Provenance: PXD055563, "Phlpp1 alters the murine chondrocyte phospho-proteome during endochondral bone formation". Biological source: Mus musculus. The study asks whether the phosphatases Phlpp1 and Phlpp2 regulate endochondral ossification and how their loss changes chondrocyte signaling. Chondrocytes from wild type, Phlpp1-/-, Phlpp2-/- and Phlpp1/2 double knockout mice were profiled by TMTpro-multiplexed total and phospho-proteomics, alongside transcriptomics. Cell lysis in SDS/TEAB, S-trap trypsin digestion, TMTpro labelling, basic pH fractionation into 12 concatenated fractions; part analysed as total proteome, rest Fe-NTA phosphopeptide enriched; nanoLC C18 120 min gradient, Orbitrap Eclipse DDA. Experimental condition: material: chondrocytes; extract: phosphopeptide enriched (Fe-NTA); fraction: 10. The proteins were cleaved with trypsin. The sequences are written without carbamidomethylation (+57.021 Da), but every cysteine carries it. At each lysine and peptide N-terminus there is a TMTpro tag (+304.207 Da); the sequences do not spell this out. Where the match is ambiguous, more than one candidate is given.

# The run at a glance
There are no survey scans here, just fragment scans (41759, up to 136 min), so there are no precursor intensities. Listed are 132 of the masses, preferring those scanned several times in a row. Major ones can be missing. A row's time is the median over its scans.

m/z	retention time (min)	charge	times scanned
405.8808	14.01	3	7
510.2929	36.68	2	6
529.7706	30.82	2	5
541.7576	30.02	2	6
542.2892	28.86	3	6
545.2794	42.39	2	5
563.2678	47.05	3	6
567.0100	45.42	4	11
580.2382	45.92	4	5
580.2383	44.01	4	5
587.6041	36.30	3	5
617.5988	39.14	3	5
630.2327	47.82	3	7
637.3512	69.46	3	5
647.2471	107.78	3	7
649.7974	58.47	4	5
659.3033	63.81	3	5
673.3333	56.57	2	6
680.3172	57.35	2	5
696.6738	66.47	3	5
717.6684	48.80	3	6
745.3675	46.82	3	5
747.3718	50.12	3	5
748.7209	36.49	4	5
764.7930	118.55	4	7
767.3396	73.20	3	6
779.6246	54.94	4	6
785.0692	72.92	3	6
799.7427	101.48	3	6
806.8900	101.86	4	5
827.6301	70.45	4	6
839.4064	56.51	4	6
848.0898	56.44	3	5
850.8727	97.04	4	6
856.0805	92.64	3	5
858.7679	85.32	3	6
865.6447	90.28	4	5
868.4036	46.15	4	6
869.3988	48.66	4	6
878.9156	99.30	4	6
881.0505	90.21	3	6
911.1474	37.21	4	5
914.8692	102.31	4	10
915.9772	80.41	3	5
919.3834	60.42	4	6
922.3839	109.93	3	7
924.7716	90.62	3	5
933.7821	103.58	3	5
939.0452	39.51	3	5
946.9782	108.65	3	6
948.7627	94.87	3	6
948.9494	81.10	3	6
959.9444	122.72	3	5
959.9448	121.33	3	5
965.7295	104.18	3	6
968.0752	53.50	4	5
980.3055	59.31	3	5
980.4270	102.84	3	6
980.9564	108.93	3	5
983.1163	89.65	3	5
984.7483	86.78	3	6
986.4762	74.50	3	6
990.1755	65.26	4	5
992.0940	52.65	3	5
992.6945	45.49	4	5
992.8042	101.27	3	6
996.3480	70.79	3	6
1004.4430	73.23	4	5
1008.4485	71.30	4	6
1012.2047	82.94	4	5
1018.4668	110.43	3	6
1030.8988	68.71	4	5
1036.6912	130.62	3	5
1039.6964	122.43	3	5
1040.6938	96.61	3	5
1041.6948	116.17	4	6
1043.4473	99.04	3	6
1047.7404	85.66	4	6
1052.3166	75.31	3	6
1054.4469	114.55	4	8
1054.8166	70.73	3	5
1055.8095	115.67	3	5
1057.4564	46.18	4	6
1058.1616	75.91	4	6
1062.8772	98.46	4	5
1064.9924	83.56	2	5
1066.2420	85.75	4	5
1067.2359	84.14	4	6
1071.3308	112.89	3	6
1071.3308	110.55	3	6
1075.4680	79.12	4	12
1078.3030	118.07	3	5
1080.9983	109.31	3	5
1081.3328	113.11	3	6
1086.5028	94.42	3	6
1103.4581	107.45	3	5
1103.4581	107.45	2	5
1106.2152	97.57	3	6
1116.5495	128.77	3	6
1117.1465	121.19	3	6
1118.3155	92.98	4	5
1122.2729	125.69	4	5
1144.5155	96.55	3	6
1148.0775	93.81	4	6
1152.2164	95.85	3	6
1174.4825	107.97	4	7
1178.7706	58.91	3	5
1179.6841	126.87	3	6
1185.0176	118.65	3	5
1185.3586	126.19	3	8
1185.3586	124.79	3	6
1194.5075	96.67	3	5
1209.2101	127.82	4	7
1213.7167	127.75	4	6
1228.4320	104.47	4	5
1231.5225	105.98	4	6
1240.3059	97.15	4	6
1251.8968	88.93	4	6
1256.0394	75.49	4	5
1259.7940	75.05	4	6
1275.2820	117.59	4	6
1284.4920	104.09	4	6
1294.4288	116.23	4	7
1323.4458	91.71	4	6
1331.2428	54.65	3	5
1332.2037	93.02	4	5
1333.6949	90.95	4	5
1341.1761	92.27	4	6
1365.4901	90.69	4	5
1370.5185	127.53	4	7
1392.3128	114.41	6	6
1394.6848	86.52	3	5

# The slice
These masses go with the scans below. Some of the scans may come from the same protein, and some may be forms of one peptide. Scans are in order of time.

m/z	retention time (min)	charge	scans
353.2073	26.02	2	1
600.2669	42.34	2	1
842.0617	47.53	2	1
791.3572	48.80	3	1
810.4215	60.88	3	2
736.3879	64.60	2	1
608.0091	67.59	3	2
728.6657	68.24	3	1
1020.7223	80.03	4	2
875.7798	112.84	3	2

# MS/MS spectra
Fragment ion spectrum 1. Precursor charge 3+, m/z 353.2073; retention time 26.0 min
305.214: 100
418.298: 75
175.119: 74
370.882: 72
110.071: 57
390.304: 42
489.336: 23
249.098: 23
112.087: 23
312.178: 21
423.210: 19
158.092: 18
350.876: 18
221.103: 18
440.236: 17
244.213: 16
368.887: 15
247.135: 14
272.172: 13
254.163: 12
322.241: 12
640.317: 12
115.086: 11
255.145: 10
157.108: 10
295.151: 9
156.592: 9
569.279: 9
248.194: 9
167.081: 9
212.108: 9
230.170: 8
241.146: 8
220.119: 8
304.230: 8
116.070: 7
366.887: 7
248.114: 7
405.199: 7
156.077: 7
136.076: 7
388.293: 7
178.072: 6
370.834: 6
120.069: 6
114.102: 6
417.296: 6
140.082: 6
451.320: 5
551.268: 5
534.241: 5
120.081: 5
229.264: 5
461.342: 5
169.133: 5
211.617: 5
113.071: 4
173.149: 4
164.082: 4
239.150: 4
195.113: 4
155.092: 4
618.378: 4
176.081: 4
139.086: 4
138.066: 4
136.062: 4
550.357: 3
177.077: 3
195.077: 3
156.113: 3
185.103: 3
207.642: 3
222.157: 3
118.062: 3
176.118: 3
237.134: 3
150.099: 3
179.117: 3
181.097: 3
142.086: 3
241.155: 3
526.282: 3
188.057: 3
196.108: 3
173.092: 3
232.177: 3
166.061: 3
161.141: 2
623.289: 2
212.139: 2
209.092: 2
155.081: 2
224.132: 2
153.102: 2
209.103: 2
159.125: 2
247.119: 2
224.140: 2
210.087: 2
Likeliest peptide: LAEGAHR (confidence 0.70)
Annotation:
ion	m/z
y1 +R	175.119
y2 +H	312.178
y2^2	156.592
y4 +GA	440.236
y5 +E	569.279
y6 +A	640.317
b1 +L	418.298
b2 +A	489.336
b3 +E	618.378
y1-H2O	157.108
y1-NH3	158.092
y2-NH3	295.151
y4-NH3	423.210
y4-NH3^2	212.108
y5-H2O	551.268
y6-NH3	623.289
a1	390.304
a2	461.342
H immonium	110.071
R-NH3 immonium	112.087
tag ion	305.214

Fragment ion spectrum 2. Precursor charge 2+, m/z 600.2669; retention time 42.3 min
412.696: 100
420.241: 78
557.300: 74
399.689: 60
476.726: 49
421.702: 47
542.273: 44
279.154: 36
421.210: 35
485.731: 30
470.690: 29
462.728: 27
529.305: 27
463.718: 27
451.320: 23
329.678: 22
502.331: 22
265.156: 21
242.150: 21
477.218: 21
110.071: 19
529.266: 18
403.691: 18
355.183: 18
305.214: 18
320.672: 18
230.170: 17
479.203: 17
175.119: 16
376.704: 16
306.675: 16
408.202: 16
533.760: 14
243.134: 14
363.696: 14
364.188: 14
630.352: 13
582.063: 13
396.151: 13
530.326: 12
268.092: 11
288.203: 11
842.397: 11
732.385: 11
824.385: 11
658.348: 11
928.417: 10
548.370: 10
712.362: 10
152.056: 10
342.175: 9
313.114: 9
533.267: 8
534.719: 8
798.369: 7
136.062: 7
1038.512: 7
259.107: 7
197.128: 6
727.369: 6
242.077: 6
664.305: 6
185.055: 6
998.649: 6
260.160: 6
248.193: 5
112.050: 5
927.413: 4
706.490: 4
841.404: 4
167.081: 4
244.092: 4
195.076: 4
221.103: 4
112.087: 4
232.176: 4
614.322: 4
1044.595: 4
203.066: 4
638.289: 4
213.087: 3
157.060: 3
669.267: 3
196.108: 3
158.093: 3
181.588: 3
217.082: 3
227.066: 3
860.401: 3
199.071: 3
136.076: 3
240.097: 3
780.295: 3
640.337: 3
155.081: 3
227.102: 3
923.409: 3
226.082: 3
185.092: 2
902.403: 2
Likeliest peptide: DHTS[Phospho]DQL (confidence 0.99)
Protein: C-terminal-binding protein 1 (Ctbp1, O88712)
Annotation:
ion	m/z
y2 +QL	260.160
y6	780.295
b1 +D	420.241
b2 +H	557.300
b3 +T	658.348
b5^2 +S[Phospho]D	470.690
b6^2 +Q	534.719
y2-H2O	242.150
y2-NH3	243.134
b3-H2O	640.337
b4-H3PO4	727.369
b4-H3PO4^2	364.188
b5-H3PO4	842.397
b5-H3PO4^2	421.702
b6-H3PO4^2	485.731
a2	529.305
a3	630.352
H immonium	110.071
tag ion	305.214

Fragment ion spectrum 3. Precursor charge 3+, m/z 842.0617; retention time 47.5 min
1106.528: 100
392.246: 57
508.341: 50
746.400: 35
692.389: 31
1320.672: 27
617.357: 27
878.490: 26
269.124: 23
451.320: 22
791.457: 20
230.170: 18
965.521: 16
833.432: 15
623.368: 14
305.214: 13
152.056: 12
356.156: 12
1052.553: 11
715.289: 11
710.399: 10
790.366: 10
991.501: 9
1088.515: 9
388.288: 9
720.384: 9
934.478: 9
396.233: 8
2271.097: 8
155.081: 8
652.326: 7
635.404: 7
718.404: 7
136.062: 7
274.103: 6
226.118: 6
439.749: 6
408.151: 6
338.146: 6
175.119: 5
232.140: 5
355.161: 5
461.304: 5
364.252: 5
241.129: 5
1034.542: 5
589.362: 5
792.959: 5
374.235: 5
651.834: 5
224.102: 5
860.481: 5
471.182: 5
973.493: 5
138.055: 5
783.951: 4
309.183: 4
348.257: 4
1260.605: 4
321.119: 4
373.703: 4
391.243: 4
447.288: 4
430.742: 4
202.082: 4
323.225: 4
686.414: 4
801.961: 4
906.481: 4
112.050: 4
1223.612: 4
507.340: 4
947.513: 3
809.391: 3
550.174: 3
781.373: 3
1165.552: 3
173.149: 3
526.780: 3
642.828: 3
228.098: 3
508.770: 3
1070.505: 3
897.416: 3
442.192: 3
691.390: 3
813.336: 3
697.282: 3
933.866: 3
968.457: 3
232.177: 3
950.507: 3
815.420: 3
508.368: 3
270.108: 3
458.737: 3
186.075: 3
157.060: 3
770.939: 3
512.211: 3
Likeliest peptide: SPQESTGDPGNSSSVS[Phospho]DGK (confidence 0.99)
Protein: Zinc finger transcription factor Trps1 (Trps1, Q925H1)
Annotation:
ion	m/z
y1 +K	451.320
y2 +G	508.341
y3 +D	623.368
y4 +S[Phospho]	790.366
b1 +S	392.246
b3 +PQ	617.357
b4 +E	746.400
b5 +S	833.432
b6 +T	934.478
b7 +G	991.501
b8 +D	1106.528
b10 +PG	1260.605
y4-H3PO4	692.389
y5-H3PO4	791.457
y5-H3PO4^2	396.233
y6-H3PO4	878.490
y6-H3PO4^2	439.749
y7-H3PO4	965.521
y8-H3PO4	1052.553
y8-H3PO4^2	526.780
y10-H3PO4	1223.612
y11-H3PO4	1320.672
b5-H2O	815.420
b7-H2O	973.493
b8-H2O	1088.515
a1	364.252
a2	461.304
a3	589.362
a4	718.404
a6	906.481
internal-PG	155.081
internal-NS	202.082
internal-PQ	226.118
internal-PGN	269.124
internal-GDP	270.108
internal-TGD	274.103
internal-PQE	355.161
internal-PGNS	356.156
internal-PQES	442.192
tag ion	305.214

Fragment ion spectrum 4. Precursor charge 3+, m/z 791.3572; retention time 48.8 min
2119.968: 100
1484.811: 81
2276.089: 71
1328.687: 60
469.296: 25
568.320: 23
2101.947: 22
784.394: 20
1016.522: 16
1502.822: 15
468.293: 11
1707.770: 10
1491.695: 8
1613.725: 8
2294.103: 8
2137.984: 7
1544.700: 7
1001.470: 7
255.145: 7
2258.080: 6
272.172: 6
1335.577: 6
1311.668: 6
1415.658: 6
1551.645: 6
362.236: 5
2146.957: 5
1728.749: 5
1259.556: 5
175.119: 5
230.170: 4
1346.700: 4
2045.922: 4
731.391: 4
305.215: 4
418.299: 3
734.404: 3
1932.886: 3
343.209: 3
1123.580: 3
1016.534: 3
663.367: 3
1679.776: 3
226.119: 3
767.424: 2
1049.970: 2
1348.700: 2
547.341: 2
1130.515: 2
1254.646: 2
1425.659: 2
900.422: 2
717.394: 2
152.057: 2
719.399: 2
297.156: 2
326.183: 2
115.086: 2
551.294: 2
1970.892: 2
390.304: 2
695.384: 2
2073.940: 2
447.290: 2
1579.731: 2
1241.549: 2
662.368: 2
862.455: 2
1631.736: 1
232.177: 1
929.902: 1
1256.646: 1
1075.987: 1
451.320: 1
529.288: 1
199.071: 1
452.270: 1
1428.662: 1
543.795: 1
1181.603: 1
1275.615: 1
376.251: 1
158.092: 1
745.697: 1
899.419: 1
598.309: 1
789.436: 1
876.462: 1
Likeliest peptide: LEDS[Phospho]EREETDSEPQAPR (confidence 0.70); alternatively LEDSEREET[Phospho]DSEPQAPR (confidence 0.20)
Protein: Battenin (Cln3, Q61124)
Annotation (best match):
ion	m/z
y1 +R	175.119
y2 +P	272.172
y3 +A	343.209
y5 +PQ	568.320
y7 +SE	784.394
y8 +D	899.419
b1 +L	418.299
b2 +E	547.341
b3 +D	662.368
y1-NH3	158.092
y2-NH3	255.145
y3-NH3	326.183
y5-NH3	551.294
b4-H3PO4	731.391
b6-H3PO4	1016.534
a1	390.304
tag ion	305.215

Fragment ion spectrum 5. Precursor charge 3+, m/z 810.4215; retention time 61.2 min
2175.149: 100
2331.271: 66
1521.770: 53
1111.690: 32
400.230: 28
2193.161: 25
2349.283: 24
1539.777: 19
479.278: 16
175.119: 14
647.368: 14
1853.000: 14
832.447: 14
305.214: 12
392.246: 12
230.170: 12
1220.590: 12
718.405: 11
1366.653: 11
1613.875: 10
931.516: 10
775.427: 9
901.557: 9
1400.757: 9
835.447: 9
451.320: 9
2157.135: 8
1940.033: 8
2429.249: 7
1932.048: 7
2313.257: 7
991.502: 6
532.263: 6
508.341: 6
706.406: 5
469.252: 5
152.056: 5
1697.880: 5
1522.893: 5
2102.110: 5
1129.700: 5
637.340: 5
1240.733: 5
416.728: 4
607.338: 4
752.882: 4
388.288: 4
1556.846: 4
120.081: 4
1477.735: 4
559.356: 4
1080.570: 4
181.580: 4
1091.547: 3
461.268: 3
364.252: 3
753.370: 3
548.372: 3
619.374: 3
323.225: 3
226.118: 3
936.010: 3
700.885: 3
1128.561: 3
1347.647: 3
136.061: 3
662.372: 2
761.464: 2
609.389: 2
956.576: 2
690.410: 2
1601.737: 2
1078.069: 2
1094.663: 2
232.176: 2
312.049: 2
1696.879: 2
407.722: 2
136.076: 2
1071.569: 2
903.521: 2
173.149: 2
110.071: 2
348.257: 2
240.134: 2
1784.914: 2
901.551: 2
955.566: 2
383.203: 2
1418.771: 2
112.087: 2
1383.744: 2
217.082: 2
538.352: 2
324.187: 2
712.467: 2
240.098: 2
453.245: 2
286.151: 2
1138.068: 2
Likeliest peptide: SSPAAGGVCEPLKS[Phospho]PQR (confidence 0.99)
Protein: Zinc finger transcription factor Trps1 (Trps1, Q925H1)
Annotation:
ion	m/z
y1 +R	175.119
y3 +PQ	400.230
b1 +S	392.246
b2 +S	479.278
b4 +PA	647.368
b5 +A	718.405
b6 +G	775.427
b7 +G	832.447
b8 +V	931.516
b9 +C	1091.547
b10 +E	1220.590
y2-NH3	286.151
y3-NH3	383.203
y4-H3PO4	469.252
y5-H3PO4	901.551
y7-H3PO4	1111.690
y8-H3PO4	1240.733
y9-H3PO4	1400.757
y9-H3PO4^2	700.885
y11-H3PO4	1556.846
y12-H3PO4	1613.875
y15-H3PO4	1853.000
y16-H3PO4	1940.033
b2-H2O	461.268
b14-H3PO4	1932.048
a1	364.252
a4	619.374
a5	690.410
a8	903.521
precursor	2429.249
internal-PAA	240.134
internal-PAAGGV	453.245
R-NH3 immonium	112.087
tag ion	305.214

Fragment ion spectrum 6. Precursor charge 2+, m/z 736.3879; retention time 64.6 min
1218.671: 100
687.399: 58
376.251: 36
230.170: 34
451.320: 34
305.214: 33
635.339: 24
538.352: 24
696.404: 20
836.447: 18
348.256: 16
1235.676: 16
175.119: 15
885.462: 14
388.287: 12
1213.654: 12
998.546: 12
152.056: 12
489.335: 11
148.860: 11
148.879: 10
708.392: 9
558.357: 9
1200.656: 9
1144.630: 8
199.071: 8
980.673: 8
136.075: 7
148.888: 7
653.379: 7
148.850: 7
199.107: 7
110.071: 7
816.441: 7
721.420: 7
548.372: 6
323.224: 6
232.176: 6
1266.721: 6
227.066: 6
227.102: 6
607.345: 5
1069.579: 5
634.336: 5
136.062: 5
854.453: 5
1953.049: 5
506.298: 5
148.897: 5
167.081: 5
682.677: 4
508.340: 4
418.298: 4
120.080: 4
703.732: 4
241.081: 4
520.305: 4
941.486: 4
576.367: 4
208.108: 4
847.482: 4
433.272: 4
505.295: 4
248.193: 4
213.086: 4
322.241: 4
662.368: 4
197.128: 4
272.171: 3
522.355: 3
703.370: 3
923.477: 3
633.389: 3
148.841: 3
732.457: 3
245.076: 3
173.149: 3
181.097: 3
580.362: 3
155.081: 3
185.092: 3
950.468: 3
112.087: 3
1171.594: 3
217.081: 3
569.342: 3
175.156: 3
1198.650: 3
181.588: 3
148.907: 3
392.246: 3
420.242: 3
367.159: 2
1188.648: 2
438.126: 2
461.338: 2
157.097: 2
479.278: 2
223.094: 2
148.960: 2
Likeliest peptide: AIS[Phospho]YDSK (confidence 0.99)
Protein: WD repeat and FYVE domain-containing protein 3 (Wdfy3, Q6VNB8)
Annotation:
ion	m/z
y1 +K	451.320
y2 +S	538.352
y3 +D	653.379
y4 +Y	816.441
b1 +A	376.251
b2 +I	489.335
y5-H3PO4	885.462
y6-H3PO4	998.546
b3-H3PO4	558.357
b4-H3PO4	721.420
b5-H3PO4	836.447
b6-H3PO4	923.477
a1	348.256
a2	461.338
precursor-H3PO4^2	687.399
Y immonium	136.075
tag ion	305.214

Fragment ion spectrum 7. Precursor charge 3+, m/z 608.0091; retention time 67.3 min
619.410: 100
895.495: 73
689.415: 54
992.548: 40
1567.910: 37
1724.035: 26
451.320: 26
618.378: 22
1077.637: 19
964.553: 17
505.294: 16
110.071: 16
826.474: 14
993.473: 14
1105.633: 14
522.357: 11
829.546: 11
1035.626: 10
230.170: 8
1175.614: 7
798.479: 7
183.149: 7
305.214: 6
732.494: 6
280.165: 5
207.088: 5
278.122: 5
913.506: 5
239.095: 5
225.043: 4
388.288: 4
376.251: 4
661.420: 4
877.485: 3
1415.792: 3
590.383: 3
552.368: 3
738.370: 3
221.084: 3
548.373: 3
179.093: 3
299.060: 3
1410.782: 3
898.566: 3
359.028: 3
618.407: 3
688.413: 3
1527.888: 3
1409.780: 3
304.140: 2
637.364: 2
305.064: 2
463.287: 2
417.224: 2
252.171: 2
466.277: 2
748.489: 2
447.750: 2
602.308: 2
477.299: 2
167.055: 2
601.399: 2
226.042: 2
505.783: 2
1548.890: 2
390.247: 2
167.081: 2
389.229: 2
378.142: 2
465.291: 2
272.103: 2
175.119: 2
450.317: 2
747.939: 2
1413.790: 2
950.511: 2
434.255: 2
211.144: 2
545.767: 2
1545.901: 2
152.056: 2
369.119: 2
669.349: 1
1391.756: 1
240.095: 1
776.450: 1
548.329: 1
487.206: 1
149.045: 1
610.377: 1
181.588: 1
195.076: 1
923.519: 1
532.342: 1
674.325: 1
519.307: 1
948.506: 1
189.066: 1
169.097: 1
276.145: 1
Likeliest peptide: AELAHS[Phospho]PLPAK (confidence 0.99)
Protein: Matrix remodeling-associated protein 8 (Mxra8, Q9DBV4)
Annotation:
ion	m/z
y1 +K	451.320
y2 +A	522.357
y3 +P	619.410
y4 +L	732.494
y5 +P	829.546
b1 +A	376.251
b2 +E	505.294
b3 +L	618.378
b4 +A	689.415
b5 +H	826.474
b6 +S[Phospho]	993.473
b7^2 +P	545.767
b8^2 +L	602.308
y3-H2O	601.399
y6-H3PO4	898.566
y7-H3PO4	1035.626
y9-H3PO4^2	610.377
b6-H3PO4	895.495
b7-H3PO4	992.548
b8-H3PO4	1105.633
b10-H3PO4^2	637.364
a2	477.299
a3	590.383
a4	661.420
a5	798.479
internal-PA	169.097
internal-PL-CO	183.149
internal-PL	211.144
internal-HS[Phospho]	305.064
internal-S[Phospho]PL	378.142
H immonium	110.071
tag ion	305.214

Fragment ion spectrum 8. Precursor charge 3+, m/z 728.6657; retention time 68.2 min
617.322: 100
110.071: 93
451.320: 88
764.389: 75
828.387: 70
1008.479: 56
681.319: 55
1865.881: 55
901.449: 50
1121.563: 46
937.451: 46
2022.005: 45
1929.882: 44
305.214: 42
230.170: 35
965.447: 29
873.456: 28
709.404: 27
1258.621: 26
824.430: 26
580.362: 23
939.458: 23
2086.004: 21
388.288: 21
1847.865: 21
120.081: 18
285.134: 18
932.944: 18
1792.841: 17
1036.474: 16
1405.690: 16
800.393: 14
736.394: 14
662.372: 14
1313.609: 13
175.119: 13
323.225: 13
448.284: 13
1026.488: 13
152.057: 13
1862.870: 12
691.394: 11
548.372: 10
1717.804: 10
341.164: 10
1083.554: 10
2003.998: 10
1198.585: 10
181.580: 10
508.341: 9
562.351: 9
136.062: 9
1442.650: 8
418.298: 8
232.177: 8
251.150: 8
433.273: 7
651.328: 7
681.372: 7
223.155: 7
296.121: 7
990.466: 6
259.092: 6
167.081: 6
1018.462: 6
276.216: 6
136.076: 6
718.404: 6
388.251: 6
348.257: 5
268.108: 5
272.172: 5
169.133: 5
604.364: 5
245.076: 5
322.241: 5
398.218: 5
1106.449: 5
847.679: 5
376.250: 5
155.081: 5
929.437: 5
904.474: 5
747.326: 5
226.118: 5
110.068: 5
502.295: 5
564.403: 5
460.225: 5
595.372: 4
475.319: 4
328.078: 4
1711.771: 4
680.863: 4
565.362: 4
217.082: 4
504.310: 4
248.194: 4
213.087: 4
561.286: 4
Likeliest peptide: M[Oxidation]NDFHIS[Phospho]DDEEK (confidence 0.99)
Protein: Microtubule-associated protein 9 (Map9, Q3TRR0)
Annotation:
ion	m/z
y1 +K	451.320
y2 +E	580.362
y3 +E	709.404
y4 +D	824.430
y5 +D	939.458
y6 +S[Phospho]	1106.449
b3 +M[Oxidation]ND	681.319
b4 +F	828.387
b5 +H	965.447
y2-H2O	562.351
y3-H2O	691.394
y6-H3PO4	1008.479
y7-H3PO4	1121.563
y7-H3PO4^2	561.286
y8-H3PO4	1258.621
y9-H3PO4	1405.690
b2-CH4SO	502.295
b3-CH4SO	617.322
b4-CH4SO	764.389
b5-CH4SO	901.449
a4	800.393
a5	937.451
internal-FHI	398.218
H immonium	110.071
F immonium	120.081
tag ion	305.214

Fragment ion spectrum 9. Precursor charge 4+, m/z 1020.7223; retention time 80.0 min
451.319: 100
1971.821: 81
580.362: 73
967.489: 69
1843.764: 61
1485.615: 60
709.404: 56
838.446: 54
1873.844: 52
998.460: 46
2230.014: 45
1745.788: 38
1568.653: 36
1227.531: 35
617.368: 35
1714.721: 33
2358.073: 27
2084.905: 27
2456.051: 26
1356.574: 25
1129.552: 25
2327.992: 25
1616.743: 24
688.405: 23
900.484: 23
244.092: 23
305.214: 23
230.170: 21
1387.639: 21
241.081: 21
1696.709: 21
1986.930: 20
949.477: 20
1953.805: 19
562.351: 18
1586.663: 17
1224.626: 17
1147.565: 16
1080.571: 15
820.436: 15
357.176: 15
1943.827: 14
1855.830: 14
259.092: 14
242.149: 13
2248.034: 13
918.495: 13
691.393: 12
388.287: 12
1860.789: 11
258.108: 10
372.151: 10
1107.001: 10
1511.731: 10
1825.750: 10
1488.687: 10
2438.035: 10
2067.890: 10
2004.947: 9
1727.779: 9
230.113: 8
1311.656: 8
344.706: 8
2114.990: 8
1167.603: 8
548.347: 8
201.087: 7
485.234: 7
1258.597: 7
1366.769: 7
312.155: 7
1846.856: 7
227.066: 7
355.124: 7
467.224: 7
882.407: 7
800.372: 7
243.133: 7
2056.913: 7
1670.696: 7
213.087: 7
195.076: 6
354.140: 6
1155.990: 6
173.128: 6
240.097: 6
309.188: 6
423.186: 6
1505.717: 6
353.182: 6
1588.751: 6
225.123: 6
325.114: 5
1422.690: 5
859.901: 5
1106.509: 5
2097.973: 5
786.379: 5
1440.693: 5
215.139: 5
Likeliest peptide: SRS[Phospho]APDGGDEETQEQLQDQIAESGSIEEEEK (confidence 0.98)
Protein: WD repeat and FYVE domain-containing protein 3 (Wdfy3, Q6VNB8)
Annotation:
ion	m/z
y1 +K	451.319
y2 +E	580.362
y3 +E	709.404
y4 +E	838.446
y5 +E	967.489
y6 +I	1080.571
y7 +S	1167.603
y8 +G	1224.626
y9 +S	1311.656
y10 +E	1440.693
y11 +A	1511.731
b2 +SR	548.347
b4 +S[Phospho]A	786.379
b6 +PD	998.460
b9 +GGD	1227.531
b10 +E	1356.574
b11 +E	1485.615
b12 +T	1586.663
b13 +Q	1714.721
b14 +E	1843.764
b15 +Q	1971.821
b16 +L	2084.905
b18 +QD	2327.992
b19 +Q	2456.051
y2-H2O	562.351
y3-H2O	691.393
y4-H2O	820.436
y5-H2O	949.477
y10-H2O	1422.690
b3-H3PO4	617.368
b3-H3PO4^2	309.188
b4-H3PO4	688.405
b4-H3PO4^2	344.706
b6-H3PO4	900.484
b9-H3PO4	1129.552
b10-H3PO4	1258.597
b11-H3PO4	1387.639
b12-H3PO4	1488.687
b12-H2O	1568.653
b13-H3PO4	1616.743
b13-H2O	1696.709
b14-H3PO4	1745.788
b14-H2O	1825.750
b15-H3PO4	1873.844
b15-H2O	1953.805
b16-H3PO4	1986.930
b16-NH3	2067.890
b17-H3PO4	2114.990
b18-H3PO4	2230.014
b18-NH3^2	1155.990
b19-H3PO4	2358.073
b19-H2O	2438.035
a15	1943.827
a16	2056.913
internal-AE	201.087
internal-PD	213.087
internal-IE-CO	215.139
internal-IE-H2O	225.123
internal-TQ	230.113
internal-QE-H2O	240.097
internal-EE-H2O	241.081
internal-QL	242.149
internal-IE	243.133
internal-QD	244.092
internal-QE	258.108
internal-EE	259.092
internal-LQD	357.176
internal-QDQ	372.151
internal-QLQD	485.234
tag ion	305.214

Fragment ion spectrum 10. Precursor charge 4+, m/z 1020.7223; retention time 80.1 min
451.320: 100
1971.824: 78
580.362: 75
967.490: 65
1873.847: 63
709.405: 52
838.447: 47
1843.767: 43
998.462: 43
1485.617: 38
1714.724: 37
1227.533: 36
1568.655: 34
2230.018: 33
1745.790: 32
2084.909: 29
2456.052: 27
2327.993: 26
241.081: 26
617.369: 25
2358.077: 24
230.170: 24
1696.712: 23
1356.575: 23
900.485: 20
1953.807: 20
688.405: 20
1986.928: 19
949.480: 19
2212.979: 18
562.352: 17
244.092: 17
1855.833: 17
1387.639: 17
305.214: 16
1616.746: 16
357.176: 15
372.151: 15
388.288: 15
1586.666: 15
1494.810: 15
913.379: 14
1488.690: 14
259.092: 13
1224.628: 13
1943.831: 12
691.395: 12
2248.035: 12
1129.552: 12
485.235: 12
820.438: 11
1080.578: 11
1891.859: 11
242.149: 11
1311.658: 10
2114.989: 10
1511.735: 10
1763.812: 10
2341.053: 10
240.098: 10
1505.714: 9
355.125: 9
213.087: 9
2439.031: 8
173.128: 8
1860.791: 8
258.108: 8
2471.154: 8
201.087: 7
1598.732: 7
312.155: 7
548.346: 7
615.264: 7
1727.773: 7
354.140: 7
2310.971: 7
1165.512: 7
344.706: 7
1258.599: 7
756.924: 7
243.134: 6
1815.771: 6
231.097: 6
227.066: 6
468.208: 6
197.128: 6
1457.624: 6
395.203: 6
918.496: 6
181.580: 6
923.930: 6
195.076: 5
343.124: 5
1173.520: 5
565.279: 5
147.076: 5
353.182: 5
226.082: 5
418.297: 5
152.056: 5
Same precursor as scan 9 and at about the same time. Shared peaks include that scan's y2, y3, y4, y5, y6, y8, y9 and y11.
Likeliest peptide: SRS[Phospho]APDGGDEETQEQLQDQIAESGSIEEEEK (confidence 0.98)
Protein: WD repeat and FYVE domain-containing protein 3 (Wdfy3, Q6VNB8)
Annotation:
ion	m/z
y1 +K	451.320
y2 +E	580.362
y3 +E	709.405
y4 +E	838.447
y5 +E	967.490
y6 +I	1080.578
y8 +GS	1224.628
y9 +S	1311.658
y11 +AE	1511.735
b2 +SR	548.346
b6	998.462
b9 +GGD	1227.533
b10 +E	1356.575
b11 +E	1485.617
b12 +T	1586.666
b13 +Q	1714.724
b14 +E	1843.767
b15 +Q	1971.824
b16 +L	2084.909
b17 +Q	2212.979
b18 +D	2327.993
b19 +Q	2456.052
y2-H2O	562.352
y3-H2O	691.395
y4-H2O	820.438
y5-H2O	949.480
b3-H3PO4	617.369
b4-H3PO4	688.405
b4-H3PO4^2	344.706
b6-H3PO4	900.485
b9-H3PO4	1129.552
b9-H3PO4^2	565.279
b10-H3PO4	1258.599
b11-H3PO4	1387.639
b12-H3PO4	1488.690
b12-H2O	1568.655
b13-H3PO4	1616.746
b13-H2O	1696.712
b14-H3PO4	1745.790
b14-H2O^2	913.379
b15-H3PO4	1873.847
b15-H2O	1953.807
b16-H3PO4	1986.928
b17-H3PO4	2114.989
b18-H3PO4	2230.018
b18-NH3	2310.971
b19-H3PO4	2358.077
b19-NH3	2439.031
b20-H3PO4	2471.154
a11	1457.624
a14	1815.771
a15	1943.831
internal-AE	201.087
internal-PD	213.087
internal-ET	231.097
internal-QE-H2O	240.098
internal-EE-H2O	241.081
internal-QL	242.149
internal-IE	243.134
internal-QD	244.092
internal-QE	258.108
internal-EE	259.092
internal-LQD	357.176
internal-QDQ	372.151
internal-QLQD	485.235
tag ion	305.214

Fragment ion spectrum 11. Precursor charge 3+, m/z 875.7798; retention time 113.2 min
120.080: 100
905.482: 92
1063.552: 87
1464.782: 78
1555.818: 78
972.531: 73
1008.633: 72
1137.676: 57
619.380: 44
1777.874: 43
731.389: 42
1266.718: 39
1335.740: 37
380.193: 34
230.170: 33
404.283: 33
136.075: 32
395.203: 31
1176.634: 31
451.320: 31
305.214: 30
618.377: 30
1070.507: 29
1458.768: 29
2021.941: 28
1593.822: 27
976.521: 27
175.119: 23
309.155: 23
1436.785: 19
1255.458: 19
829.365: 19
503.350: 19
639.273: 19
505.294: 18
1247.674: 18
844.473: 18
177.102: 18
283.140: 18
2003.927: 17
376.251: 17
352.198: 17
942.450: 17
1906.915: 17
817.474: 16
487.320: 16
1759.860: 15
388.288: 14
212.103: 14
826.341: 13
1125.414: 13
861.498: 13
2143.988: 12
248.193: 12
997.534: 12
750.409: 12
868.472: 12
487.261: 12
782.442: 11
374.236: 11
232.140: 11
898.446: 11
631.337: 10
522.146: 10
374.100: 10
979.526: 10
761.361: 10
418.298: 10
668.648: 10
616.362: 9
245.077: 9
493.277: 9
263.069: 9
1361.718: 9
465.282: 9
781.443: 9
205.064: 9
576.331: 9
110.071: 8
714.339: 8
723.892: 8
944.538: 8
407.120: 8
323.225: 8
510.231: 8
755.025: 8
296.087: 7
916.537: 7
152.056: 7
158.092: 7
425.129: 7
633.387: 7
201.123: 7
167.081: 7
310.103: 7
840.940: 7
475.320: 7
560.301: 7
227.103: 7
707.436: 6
Likeliest peptide: S[Phospho]IEDLQPPNALSAPFTNSLAR (confidence 0.99)
Protein: Formin-like protein 3 (Fmnl3, Q6ZPF4)
Annotation:
ion	m/z
y1 +R	175.119
y8	905.482
y9 +A	976.521
y10 +S	1063.552
y11 +L	1176.634
y12 +A	1247.674
y13 +N	1361.718
y14 +P	1458.768
y15 +P	1555.818
b3 +S[Phospho]IE	714.339
b4 +D	829.365
b5 +L	942.450
b6 +Q	1070.507
y1-NH3	158.092
b2-H3PO4	487.320
b3-H3PO4	616.362
b4-H3PO4	731.389
b5-H3PO4	844.473
b6-H3PO4	972.531
internal-PNA	283.140
internal-PPN	309.155
internal-PPNA	380.193
internal-PPNAL	493.277
F immonium	120.080
tag ion	305.214

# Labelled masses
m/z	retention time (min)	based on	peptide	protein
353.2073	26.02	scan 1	LAEGAHR (uncertain)	-
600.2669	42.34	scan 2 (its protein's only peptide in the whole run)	DHTS[Phospho]DQL	Ctbp1 (rests on one peptide)
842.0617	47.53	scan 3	SPQESTGDPGNSSSVS[Phospho]DGK	Trps1
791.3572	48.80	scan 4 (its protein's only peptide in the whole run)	LEDS[Phospho]EREETDSEPQAPR (site uncertain)	Cln3 (rests on one peptide)
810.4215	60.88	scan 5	SSPAAGGVCEPLKS[Phospho]PQR	Trps1
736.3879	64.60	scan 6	AIS[Phospho]YDSK	Wdfy3
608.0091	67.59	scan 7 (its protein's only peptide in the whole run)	AELAHS[Phospho]PLPAK	Mxra8 (rests on one peptide)
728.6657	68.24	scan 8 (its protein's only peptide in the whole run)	M[Oxidation]NDFHIS[Phospho]DDEEK	Map9 (rests on one peptide)
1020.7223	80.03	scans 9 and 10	SRS[Phospho]APDGGDEETQEQLQDQIAESGSIEEEEK	Wdfy3
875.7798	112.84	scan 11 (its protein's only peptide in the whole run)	S[Phospho]IEDLQPPNALSAPFTNSLAR	Fmnl3 (rests on one peptide)

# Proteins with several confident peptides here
- Scans 3 and 5: 2 peptides of Zinc finger transcription factor Trps1 (Trps1, Q925H1). These scans cover residues 114-130 and 1041-1059 of its 1281 residues.
- Scans 6, 9 and 10: 2 peptides of WD repeat and FYVE domain-containing protein 3 (Wdfy3, Q6VNB8). These scans cover residues 2414-2420 and 2472-2502 of its 3508 residues.